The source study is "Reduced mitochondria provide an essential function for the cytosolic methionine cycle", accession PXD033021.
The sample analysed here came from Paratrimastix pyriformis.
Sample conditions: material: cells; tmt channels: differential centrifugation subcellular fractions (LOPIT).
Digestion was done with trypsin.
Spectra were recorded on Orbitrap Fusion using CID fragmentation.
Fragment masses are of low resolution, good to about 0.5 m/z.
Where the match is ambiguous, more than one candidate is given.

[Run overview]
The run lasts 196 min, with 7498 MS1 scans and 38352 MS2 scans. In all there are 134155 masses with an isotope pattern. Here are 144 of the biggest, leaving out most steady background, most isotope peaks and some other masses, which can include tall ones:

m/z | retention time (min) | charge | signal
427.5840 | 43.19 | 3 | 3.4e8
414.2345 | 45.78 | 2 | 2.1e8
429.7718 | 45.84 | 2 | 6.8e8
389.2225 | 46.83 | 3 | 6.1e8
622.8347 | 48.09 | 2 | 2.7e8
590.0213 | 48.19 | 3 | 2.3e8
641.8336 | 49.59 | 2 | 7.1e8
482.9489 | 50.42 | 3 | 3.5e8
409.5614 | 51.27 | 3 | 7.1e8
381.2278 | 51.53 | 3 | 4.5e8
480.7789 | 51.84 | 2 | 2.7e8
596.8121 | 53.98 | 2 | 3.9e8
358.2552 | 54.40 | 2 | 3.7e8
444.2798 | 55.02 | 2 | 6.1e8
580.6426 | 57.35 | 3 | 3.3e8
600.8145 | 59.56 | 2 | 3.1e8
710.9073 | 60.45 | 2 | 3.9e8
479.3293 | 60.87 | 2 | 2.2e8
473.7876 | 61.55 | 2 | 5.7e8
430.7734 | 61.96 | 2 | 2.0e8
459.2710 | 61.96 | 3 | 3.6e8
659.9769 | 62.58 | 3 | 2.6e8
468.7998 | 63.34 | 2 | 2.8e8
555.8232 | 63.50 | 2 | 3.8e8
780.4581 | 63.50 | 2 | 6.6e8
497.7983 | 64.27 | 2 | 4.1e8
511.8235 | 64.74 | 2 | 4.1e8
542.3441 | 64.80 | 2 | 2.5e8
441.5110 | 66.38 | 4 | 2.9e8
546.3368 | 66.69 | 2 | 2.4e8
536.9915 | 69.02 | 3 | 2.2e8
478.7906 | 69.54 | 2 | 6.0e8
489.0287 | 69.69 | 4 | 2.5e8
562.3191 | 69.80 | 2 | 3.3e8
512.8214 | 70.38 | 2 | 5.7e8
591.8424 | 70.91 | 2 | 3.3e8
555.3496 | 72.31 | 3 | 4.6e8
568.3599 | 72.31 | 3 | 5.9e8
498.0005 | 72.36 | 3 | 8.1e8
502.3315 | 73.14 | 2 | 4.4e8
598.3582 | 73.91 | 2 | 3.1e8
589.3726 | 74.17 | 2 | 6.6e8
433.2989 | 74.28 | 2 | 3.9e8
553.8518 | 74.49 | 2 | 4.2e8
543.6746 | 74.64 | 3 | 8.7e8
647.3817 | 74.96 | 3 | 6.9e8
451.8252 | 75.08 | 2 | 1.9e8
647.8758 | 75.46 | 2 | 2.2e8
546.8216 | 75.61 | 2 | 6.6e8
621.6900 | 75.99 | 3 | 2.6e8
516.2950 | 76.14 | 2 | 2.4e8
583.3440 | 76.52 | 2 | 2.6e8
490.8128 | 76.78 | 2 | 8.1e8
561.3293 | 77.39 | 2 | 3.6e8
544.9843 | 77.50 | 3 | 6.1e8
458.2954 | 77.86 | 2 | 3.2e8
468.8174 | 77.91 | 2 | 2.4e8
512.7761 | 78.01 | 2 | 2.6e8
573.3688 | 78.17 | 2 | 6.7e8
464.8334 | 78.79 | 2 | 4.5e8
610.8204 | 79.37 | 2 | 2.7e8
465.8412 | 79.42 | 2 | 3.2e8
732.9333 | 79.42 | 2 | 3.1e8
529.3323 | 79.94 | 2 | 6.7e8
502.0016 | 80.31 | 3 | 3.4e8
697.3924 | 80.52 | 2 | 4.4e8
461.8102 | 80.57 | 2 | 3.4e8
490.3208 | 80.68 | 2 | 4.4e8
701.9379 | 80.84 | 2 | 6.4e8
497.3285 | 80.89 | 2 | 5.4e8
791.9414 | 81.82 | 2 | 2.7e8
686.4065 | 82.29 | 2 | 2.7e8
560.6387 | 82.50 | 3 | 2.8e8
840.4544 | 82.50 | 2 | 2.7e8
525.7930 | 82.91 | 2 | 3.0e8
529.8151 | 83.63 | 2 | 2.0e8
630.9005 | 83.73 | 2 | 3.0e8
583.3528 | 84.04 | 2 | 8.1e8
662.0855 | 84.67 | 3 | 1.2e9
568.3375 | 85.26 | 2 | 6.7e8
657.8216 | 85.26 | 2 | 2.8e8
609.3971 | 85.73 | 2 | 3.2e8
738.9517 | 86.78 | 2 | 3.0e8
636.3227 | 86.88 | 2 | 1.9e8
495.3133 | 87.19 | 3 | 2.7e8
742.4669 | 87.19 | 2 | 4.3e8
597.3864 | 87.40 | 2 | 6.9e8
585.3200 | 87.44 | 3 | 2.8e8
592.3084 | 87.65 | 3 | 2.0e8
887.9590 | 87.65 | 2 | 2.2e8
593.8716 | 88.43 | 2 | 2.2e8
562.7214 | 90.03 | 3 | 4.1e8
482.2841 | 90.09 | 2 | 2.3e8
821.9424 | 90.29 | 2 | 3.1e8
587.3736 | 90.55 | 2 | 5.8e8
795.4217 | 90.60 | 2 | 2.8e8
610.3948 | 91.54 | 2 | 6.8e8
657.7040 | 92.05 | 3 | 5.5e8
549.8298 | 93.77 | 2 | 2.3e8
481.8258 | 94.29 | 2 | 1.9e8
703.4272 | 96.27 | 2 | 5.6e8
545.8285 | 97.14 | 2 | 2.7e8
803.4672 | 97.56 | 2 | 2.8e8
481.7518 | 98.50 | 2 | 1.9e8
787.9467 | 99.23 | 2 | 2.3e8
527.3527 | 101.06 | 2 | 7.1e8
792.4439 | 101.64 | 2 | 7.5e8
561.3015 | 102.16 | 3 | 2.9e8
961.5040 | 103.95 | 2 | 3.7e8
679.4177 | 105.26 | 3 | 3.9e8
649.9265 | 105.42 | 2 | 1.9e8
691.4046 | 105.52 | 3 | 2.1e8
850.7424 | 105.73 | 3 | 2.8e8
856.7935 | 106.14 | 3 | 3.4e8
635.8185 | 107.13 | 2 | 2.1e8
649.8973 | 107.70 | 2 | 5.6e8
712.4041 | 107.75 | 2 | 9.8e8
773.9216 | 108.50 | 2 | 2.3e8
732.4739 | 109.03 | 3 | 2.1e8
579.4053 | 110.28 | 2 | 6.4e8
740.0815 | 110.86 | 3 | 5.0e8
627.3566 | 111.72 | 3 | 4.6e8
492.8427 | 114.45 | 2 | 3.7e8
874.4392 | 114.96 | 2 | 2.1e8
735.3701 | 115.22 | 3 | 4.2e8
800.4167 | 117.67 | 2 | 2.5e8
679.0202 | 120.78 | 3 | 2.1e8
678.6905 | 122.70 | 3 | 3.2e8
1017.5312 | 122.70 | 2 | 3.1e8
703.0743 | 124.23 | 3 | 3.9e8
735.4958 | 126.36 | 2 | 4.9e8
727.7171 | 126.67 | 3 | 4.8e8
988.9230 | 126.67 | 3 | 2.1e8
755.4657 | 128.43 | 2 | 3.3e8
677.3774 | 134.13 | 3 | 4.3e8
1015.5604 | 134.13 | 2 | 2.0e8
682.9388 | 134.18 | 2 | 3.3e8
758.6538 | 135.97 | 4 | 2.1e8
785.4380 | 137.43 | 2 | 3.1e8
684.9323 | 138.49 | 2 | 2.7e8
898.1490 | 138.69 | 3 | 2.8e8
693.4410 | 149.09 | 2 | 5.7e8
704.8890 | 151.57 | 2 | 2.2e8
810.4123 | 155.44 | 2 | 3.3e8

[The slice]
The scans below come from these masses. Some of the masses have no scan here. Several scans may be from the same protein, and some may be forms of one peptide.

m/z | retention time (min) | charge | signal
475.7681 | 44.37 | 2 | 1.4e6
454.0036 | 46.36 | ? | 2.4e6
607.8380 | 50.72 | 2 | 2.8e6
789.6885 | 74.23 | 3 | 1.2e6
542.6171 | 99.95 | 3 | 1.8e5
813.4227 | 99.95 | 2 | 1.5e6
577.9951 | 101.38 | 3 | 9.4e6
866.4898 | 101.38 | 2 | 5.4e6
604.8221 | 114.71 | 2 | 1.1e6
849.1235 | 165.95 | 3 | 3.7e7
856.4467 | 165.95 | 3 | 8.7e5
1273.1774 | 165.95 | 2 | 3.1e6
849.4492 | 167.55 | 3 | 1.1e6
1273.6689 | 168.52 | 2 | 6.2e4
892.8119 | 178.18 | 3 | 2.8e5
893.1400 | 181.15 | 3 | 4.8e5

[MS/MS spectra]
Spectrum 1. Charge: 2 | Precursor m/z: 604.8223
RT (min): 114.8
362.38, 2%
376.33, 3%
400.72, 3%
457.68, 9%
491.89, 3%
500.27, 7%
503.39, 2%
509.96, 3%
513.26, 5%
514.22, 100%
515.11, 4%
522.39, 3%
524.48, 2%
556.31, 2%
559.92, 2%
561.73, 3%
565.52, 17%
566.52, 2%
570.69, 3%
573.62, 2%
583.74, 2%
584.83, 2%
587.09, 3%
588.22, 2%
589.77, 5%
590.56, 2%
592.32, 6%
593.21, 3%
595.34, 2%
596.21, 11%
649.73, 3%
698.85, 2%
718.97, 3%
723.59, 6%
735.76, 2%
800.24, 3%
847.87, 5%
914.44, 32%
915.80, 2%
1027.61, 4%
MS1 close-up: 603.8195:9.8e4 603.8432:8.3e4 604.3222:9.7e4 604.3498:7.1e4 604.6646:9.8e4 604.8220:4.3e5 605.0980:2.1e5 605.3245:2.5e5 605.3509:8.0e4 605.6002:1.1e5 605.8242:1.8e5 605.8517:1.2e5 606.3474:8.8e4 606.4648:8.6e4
Candidates, best first:
1. (tmt)-GLVDDANIY [very strong, 99%]
Source protein: Pyruvate:ferredoxin oxidoreductase (PAPYR_12211, A0ABQ8U3W5)
Explained peaks: b6+ = 800.24 | b7+ = 914.44 | b8+ = 1027.61

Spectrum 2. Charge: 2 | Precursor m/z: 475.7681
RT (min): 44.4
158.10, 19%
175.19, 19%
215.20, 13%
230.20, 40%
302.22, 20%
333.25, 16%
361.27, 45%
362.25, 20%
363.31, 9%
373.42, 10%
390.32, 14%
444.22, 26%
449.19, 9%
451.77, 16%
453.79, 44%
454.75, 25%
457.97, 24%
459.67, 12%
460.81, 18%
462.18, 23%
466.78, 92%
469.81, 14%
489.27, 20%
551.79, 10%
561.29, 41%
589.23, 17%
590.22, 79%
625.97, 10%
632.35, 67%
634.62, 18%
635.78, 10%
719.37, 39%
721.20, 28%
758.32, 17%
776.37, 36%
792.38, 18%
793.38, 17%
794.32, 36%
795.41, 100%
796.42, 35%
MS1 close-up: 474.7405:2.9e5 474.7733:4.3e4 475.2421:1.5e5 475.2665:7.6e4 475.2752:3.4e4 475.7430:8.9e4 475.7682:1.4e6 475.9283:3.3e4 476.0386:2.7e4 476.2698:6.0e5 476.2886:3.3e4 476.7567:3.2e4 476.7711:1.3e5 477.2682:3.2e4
Candidates, best first:
1. (tmt)-MTVASGR [very strong, 99%]
Source protein: Pyruvate:ferredoxin oxidoreductase (PAPYR_12211, A0ABQ8U3W5)
Explained peaks: y1-NH3+ = 158.10 | y1+ = 175.19 | a1+ = 333.25 | b1+ = 361.27 | y4+ = 390.32 | b2-H2O+ = 444.22 | b2+ = 462.18 | prec-H2O++ = 466.78 | y5+ = 489.27 | b3+ = 561.29 | y6+ = 590.22 | b4+ = 632.35 | b5+ = 719.37 | b6-H2O+ = 758.32 | b6+ = 776.37

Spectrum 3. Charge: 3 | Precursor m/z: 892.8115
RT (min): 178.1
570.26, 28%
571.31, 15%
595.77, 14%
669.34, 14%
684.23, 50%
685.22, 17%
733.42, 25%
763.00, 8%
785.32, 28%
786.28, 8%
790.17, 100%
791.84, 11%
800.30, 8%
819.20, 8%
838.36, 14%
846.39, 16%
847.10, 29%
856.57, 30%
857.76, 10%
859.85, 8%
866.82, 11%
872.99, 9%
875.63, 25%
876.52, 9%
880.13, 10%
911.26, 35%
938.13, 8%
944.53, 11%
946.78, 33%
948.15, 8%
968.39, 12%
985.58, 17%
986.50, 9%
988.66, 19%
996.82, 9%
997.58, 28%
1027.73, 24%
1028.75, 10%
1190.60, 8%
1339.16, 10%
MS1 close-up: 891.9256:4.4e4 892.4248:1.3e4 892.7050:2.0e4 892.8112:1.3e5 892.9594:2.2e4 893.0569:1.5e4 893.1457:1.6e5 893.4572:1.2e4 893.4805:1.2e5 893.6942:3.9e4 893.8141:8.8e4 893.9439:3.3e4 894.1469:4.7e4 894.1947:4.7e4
Candidates, best first:
1. (tmt)-GLVDDANIYFQLLEATNPIANR [strong, 90%]
Source protein: Pyruvate:ferredoxin oxidoreductase (PAPYR_12211, A0ABQ8U3W5)
Explained peaks: y5+ = 570.26 | y6+ = 684.23 | y6+ isotope = 685.22 | b11++ = 733.42 | y7+ = 785.32 | y7+ isotope = 786.28 | b12++ = 790.17 | b6+ = 800.30 | y8-H2O+ = 838.36 | b13++ = 846.39 | y8+ = 856.57 | y8+ isotope = 857.76 | y15-H2O++ = 872.99 | b14++ = 911.26 | b15++ = 946.78 | y9-NH3+ = 968.39 | y9+ = 985.58 | y9+ isotope = 986.50 | b8+ = 1027.73 | b8+ isotope = 1028.75 | b9+ = 1190.60

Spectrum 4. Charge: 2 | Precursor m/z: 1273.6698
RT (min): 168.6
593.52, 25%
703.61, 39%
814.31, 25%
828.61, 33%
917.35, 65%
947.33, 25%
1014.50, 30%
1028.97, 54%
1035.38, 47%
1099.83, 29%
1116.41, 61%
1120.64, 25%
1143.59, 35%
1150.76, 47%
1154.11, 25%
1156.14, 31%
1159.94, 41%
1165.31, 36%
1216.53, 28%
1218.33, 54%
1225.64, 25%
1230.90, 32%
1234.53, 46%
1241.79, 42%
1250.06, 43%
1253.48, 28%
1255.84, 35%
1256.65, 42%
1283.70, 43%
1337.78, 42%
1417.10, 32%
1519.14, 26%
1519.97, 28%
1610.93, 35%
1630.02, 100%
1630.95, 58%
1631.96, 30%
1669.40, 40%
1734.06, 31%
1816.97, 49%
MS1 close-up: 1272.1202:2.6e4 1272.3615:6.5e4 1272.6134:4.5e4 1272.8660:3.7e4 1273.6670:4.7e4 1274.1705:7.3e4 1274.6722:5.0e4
Candidates, best first:
1. (tmt)-EQ(deam)GSVGEPLYLDVLAALSQNGR [weak, 40%]
Source protein: Pyruvate:ferredoxin oxidoreductase (PAPYR_12211, A0ABQ8U3W5), if the peptide is right
Explained peaks: b7+ = 917.35 | b8+ = 1014.50 | y11+ = 1143.59 | y12+ = 1256.65 | y15+ = 1630.02 | y15+ isotope = 1630.95

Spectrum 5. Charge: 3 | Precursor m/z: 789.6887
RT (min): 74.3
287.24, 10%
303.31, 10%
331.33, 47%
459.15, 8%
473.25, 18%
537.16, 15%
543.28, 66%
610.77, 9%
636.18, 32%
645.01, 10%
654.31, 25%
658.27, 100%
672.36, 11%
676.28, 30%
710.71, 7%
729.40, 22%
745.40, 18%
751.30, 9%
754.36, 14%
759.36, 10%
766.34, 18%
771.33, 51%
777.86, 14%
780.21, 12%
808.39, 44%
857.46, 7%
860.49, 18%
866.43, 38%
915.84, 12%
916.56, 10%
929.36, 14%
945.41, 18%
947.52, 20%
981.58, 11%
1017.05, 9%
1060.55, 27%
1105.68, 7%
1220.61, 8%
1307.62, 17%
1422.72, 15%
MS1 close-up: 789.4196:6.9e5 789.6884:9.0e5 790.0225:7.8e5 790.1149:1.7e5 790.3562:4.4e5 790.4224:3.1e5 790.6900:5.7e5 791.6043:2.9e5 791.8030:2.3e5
Candidates, best first:
1. (tmt)-TVGGQGMSISC(cam)DHGDVMAC(cam)R [very strong, 99%]
Source protein: Pyruvate:ferredoxin oxidoreductase (PAPYR_12211, A0ABQ8U3W5)
Explained peaks: a1+ = 303.31 | b1+ = 331.33 | y8++ = 473.25 | y4+ = 537.16 | y10++ = 610.77 | y5+ = 636.18 | y11++ or b11++ = 654.31 | b5+ = 672.36 | y12++ = 710.71 | b6+ = 729.40 | y13-H2O++ = 745.40 | y6+ = 751.30 | y13++ = 754.36 | b13-H2O++ = 771.33 | b13++ = 780.21 | y7+ = 808.39 | b15-H2O++ = 857.46 | b7+ = 860.49 | b15++ = 866.43 | b16++ = 915.84 | y8+ = 945.41 | b8+ = 947.52 | b17++ = 981.58 | b18++ = 1017.05 | b9+ or y9+ = 1060.55 | y10+ = 1220.61 | b11+ or y11+ = 1307.62 | b12+ = 1422.72

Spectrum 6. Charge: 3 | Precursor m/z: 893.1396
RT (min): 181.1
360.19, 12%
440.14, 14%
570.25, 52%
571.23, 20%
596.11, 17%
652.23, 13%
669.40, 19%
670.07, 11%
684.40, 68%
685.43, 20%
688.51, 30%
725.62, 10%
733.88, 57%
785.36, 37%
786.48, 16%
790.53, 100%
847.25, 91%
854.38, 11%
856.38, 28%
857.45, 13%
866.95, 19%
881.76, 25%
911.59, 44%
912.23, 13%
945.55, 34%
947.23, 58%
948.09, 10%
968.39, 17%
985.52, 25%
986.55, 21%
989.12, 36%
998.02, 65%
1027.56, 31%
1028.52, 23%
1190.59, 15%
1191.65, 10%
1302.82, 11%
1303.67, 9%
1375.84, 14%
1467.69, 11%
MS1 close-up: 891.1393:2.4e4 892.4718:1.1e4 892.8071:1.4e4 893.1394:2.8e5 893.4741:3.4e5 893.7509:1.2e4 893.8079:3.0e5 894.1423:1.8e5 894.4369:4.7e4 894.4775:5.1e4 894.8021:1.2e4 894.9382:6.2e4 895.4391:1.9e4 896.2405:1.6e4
Against scan 3, this peptide measures about 0.98 Da heavier. Recurring here: scan 3's b12++, b14++, b15++, y5+, y6+, y7+, y8+ and y9+.
Candidates, best first:
1. (tmt)-GLVDDANIYFQ(deam)LLEATNPIANR [moderate, 65%]
2. (tmt)-GLVDDAN(deam)IYFQLLEATNPIANR [very weak, 20%]
Source protein: Pyruvate:ferredoxin oxidoreductase (PAPYR_12211, A0ABQ8U3W5)
Explained peaks (best match): y3+ = 360.19 | y5+ = 570.25 | y5+ isotope = 571.23 | b10++ = 669.40 | y6+ = 684.40 | y6+ isotope = 685.43 | b11++ = 733.88 | y7+ = 785.36 | y7+ isotope = 786.48 | b12++ = 790.53 | b13++ = 847.25 | y8+ = 856.38 | y8+ isotope = 857.45 | b14++ = 911.59 | b15++ = 947.23 | y9-NH3+ = 968.39 | y9+ = 985.52 | b8+ = 1027.56 | b8+ isotope = 1028.52 | b9+ = 1190.59 | b9+ isotope = 1191.65

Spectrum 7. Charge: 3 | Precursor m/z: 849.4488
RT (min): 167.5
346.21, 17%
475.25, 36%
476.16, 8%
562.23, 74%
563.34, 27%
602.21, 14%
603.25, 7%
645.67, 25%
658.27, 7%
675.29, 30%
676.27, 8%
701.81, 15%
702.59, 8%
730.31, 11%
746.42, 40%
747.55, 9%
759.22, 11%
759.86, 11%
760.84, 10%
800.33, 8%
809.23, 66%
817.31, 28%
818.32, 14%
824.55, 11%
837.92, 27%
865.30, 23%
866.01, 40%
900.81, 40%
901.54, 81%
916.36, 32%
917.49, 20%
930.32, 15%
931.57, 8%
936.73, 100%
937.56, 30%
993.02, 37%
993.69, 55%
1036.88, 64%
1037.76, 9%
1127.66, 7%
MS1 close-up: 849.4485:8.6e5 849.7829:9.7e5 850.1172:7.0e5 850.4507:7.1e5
Candidates, best first:
1. (tmt)-EQGSVGEPLYLDVLAALSQ(deam)NGR [weak, 55%]
2. (tmt)-EQGSVGEPLYLDVLAALSQN(deam)GR [very weak, 35%]
Source protein: Pyruvate:ferredoxin oxidoreductase (PAPYR_12211, A0ABQ8U3W5)
Explained peaks (best match): y3+ = 346.21 | y4+ = 475.25 | y4+ isotope = 476.16 | y5+ = 562.23 | y5+ isotope = 563.34 | y6-NH3+ = 658.27 | y6+ = 675.29 | y6+ isotope = 676.27 | b11++ or y13-H2O++ = 701.81 | b5+ = 730.31 | y7+ = 746.42 | y7+ isotope = 747.55 | b12++ = 759.86 | b13++ = 809.23 | y8+ = 817.31 | y8+ isotope = 818.32 | b14++ = 865.30 | b15++ = 900.81 | b7+ = 916.36 | b7+ isotope = 917.49 | y9+ = 930.32 | b16++ = 936.73 | b17++ = 993.02 | b18++ = 1036.88 | y11-NH3+ = 1127.66

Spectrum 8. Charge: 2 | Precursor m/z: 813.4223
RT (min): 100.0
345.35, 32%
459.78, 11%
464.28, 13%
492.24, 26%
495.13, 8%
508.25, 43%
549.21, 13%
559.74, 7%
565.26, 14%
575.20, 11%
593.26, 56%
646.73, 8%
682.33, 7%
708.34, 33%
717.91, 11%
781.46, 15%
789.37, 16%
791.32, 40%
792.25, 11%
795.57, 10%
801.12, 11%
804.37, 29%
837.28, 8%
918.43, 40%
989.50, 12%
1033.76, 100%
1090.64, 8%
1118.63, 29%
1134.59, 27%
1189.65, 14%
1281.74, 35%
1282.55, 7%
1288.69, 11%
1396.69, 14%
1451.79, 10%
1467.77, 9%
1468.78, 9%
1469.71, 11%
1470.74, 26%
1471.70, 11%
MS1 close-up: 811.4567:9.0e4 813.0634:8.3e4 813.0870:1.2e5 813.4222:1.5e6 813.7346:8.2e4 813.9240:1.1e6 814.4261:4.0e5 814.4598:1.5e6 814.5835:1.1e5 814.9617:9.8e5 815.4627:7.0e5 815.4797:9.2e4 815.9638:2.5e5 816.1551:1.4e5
Candidates, best first:
1. (tmt)-DFTPVQ(deam)AEAVYR [very strong, 99%]
Source protein: Pyruvate:ferredoxin oxidoreductase (PAPYR_12211, A0ABQ8U3W5)
Explained peaks: b1+ = 345.35 | a2+ = 464.28 | b2+ = 492.24 | y4+ = 508.25 | a3+ = 565.26 | b3-H2O+ = 575.20 | b3+ = 593.26 | y6+ = 708.34 | b5+ = 789.37 | prec-H2O++ = 804.37 | y7+ = 837.28 | b6+ = 918.43 | b7+ = 989.50 | y9+ = 1033.76 | a8+ = 1090.64 | b8+ = 1118.63 | y10+ = 1134.59 | b9+ = 1189.65 | y11+ = 1281.74 | y11+ isotope = 1282.55 | b10+ = 1288.69 | b11+ = 1451.79

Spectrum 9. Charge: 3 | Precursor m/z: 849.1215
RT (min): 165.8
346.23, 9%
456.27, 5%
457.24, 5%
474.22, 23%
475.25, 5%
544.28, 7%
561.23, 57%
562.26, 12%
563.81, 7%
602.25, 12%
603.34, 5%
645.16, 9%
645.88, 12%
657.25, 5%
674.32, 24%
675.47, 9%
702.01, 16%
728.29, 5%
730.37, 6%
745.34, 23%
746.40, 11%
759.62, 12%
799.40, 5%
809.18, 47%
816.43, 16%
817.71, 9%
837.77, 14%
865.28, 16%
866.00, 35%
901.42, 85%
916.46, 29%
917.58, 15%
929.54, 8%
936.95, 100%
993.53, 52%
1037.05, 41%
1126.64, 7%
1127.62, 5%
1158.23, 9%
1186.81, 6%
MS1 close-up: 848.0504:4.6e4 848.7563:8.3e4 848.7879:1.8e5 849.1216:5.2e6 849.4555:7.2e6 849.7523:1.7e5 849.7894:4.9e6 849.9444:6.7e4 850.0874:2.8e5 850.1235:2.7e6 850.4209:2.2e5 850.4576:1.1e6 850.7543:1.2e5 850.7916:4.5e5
Candidates, best first:
1. (tmt)-EQGSVGEPLYLDVLAALSQNGR [very strong, 99%]
Source protein: Pyruvate:ferredoxin oxidoreductase (PAPYR_12211, A0ABQ8U3W5)
Explained peaks: y3+ = 346.23 | y4-NH3+ = 457.24 | y4+ = 474.22 | y4+ isotope = 475.25 | b3+ = 544.28 | y5+ = 561.23 | y5+ isotope = 562.26 | y6-NH3+ = 657.25 | y6+ = 674.32 | y6+ isotope = 675.47 | b11++ = 702.01 | y7-NH3+ = 728.29 | b5+ = 730.37 | y7+ = 745.34 | y7+ isotope = 746.40 | b12++ = 759.62 | y8-NH3+ = 799.40 | b13++ = 809.18 | y8+ = 816.43 | b14++ = 865.28 | b15++ = 901.42 | b7+ = 916.46 | b7+ isotope = 917.58 | y9+ = 929.54 | b16++ = 936.95 | b17++ = 993.53 | b18++ = 1037.05 | b9+ = 1126.64 | b9+ isotope = 1127.62

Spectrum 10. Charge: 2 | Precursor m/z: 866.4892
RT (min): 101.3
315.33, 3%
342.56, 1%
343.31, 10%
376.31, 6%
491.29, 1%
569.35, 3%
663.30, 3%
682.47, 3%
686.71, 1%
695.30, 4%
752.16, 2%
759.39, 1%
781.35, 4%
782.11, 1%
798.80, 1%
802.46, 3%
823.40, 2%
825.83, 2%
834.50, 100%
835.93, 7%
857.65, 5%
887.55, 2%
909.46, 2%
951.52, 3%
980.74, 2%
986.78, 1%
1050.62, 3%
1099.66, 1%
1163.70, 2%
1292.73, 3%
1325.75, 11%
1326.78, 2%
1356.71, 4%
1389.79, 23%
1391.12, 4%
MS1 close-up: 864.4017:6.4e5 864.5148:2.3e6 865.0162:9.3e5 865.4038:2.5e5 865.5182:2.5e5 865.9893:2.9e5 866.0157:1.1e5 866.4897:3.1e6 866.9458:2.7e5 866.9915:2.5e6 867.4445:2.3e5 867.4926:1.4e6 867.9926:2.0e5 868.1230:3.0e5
Candidates, best first:
1. (tmt)-IPELVQANM(ox)DK(tmt) [very strong, 99%]
Source protein: Pyruvate:ferredoxin oxidoreductase (PAPYR_12211, A0ABQ8U3W5)
Explained peaks: a1+ = 315.33 | b1+ = 343.31 | y1+ = 376.31 | y2+ = 491.29 | b3+ = 569.35 | b4+ = 682.47 | y10++ = 695.30 | y5+ = 823.40 | prec-H2O++ = 857.65 | y6+ = 951.52 | y7+ = 1050.62 | y8+ = 1163.70 | y9+ = 1292.73 | b10+ = 1356.71 | y10+ = 1389.79

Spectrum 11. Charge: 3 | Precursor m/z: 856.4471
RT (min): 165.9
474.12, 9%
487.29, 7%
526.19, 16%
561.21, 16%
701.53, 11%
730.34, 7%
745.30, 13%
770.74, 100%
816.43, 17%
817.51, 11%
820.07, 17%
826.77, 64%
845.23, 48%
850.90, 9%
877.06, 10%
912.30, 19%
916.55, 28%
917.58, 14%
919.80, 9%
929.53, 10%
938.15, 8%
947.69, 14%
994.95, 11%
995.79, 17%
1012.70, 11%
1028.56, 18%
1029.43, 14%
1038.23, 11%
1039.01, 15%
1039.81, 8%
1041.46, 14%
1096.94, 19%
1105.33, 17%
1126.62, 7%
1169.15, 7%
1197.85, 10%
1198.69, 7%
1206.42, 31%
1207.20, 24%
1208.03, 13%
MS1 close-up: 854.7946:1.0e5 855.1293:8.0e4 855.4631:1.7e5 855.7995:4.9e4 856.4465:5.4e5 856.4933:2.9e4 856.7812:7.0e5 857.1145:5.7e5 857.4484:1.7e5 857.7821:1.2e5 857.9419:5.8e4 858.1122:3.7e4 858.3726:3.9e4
Relative to scan 9, this peptide measures about 21.98 Da heavier. Recurring here: that scan's b5+, b7+, b9+, y4+, y5+, y7+, y8+ and y9+. Moved by the same mass, divided by the ion's charge: scan 9's b12++ to 770.74, b13++ to 820.07, b16++ to 947.69.
Candidates, best first:
1. (tmt)-EQGSVGEPLYLDVLAALSQNGR with a sodium ion in place of a proton (+21.982 Da); the site is not settled [strong, 90%]
Source protein: Pyruvate:ferredoxin oxidoreductase (PAPYR_12211, A0ABQ8U3W5)
Explained peaks: y4+ = 474.12 | b2+ = 487.29 | b3-H2O+ = 526.19 | y5+ = 561.21 | b5+ = 730.34 | y7+ = 745.30 | b12++ = 770.74 | y8+ = 816.43 | y8+ isotope = 817.51 | b13++ = 820.07 | y15++ = 826.77 | b7+ = 916.55 | b7+ isotope = 917.58 | y17++ = 919.80 | y9+ = 929.53 | b16++ = 947.69 | y19++ = 1012.70 | y10+ = 1028.56 | y10+ isotope = 1029.43 | y20++ = 1041.46 | y21++ = 1105.33 | b9+ = 1126.62

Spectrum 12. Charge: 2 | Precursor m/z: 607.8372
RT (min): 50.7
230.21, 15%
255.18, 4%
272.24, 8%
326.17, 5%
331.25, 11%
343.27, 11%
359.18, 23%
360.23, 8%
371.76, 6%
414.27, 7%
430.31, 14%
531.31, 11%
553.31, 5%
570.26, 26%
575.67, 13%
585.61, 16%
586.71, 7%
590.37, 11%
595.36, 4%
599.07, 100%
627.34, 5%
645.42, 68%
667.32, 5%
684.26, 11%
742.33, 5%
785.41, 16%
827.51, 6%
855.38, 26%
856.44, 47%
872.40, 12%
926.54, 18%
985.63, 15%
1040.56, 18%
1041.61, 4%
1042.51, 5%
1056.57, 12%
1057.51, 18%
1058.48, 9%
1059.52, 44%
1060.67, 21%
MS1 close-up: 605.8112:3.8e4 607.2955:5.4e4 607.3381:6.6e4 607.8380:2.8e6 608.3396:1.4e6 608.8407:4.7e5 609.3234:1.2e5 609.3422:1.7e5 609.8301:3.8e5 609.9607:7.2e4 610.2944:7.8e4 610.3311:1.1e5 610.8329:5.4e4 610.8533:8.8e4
Relative to scan 3, the neutral mass is about 1461.75 Da lighter. The peaks in common include scan 3's y5+, y6+, y7+ and y8+.
Candidates, best first:
1. (tmt)-EATNPIANR [very strong, 99%]
Source protein: Pyruvate:ferredoxin oxidoreductase (PAPYR_12211, A0ABQ8U3W5)
Explained peaks: a1+ = 331.25 | b1+ = 359.18 | y3+ = 360.23 | b2+ = 430.31 | b3+ = 531.31 | y5-NH3+ = 553.31 | y5+ = 570.26 | prec-H2O++ = 599.07 | b4-H2O+ = 627.34 | b4+ = 645.42 | y6-NH3+ = 667.32 | y6+ = 684.26 | b5+ = 742.33 | y7+ = 785.41 | a6+ = 827.51 | b6+ = 855.38 | y8+ = 856.44 | b7+ = 926.54 | b8+ = 1040.56 | b8+ isotope = 1041.61

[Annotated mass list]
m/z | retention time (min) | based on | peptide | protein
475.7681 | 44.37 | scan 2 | (tmt)-MTVASGR | Pyruvate:ferredoxin oxidoreductase (A0ABQ8U3W5)
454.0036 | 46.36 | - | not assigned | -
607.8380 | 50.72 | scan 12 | (tmt)-EATNPIANR | Pyruvate:ferredoxin oxidoreductase (A0ABQ8U3W5)
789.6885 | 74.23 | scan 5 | (tmt)-TVGGQGMSISC(cam)DHGDVMAC(cam)R | Pyruvate:ferredoxin oxidoreductase (A0ABQ8U3W5)
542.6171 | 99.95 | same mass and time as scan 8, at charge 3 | (tmt)-DFTPVQ(deam)AEAVYR | Pyruvate:ferredoxin oxidoreductase (A0ABQ8U3W5)
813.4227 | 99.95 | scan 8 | (tmt)-DFTPVQ(deam)AEAVYR | Pyruvate:ferredoxin oxidoreductase (A0ABQ8U3W5)
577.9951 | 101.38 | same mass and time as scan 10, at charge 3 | (tmt)-IPELVQANM(ox)DK(tmt) | Pyruvate:ferredoxin oxidoreductase (A0ABQ8U3W5)
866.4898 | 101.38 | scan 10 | (tmt)-IPELVQANM(ox)DK(tmt) | Pyruvate:ferredoxin oxidoreductase (A0ABQ8U3W5)
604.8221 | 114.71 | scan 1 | (tmt)-GLVDDANIY | Pyruvate:ferredoxin oxidoreductase (A0ABQ8U3W5)
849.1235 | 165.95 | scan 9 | (tmt)-EQGSVGEPLYLDVLAALSQNGR | Pyruvate:ferredoxin oxidoreductase (A0ABQ8U3W5)
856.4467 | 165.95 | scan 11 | (tmt)-EQGSVGEPLYLDVLAALSQNGR plus a sodium ion in place of a proton (+21.982 Da), site not determined | Pyruvate:ferredoxin oxidoreductase (A0ABQ8U3W5)
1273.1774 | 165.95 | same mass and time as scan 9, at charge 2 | (tmt)-EQGSVGEPLYLDVLAALSQNGR | Pyruvate:ferredoxin oxidoreductase (A0ABQ8U3W5)
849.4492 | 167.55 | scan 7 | (tmt)-EQGSVGEPLYLDVLAALSQ(deam)NGR (site uncertain) | Pyruvate:ferredoxin oxidoreductase (A0ABQ8U3W5)
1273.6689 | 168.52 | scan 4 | (tmt)-EQ(deam)GSVGEPLYLDVLAALSQNGR (only a guess) | Pyruvate:ferredoxin oxidoreductase (A0ABQ8U3W5), if the peptide is right
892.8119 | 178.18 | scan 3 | (tmt)-GLVDDANIYFQLLEATNPIANR | Pyruvate:ferredoxin oxidoreductase (A0ABQ8U3W5)
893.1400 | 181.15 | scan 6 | (tmt)-GLVDDANIYFQ(deam)LLEATNPIANR (site uncertain) | Pyruvate:ferredoxin oxidoreductase (A0ABQ8U3W5)

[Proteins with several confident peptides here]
- Scans 1, 2, 3, 5, 6, 7, 8, 9, 10, 11 and 12: 8 peptides of Pyruvate:ferredoxin oxidoreductase (PAPYR_12211, A0ABQ8U3W5). These scans cover residues 826-845, 929-961, 1044-1065, 1069-1075 and 1082-1093 of its 1870 residues. Scan 4 may belong here too.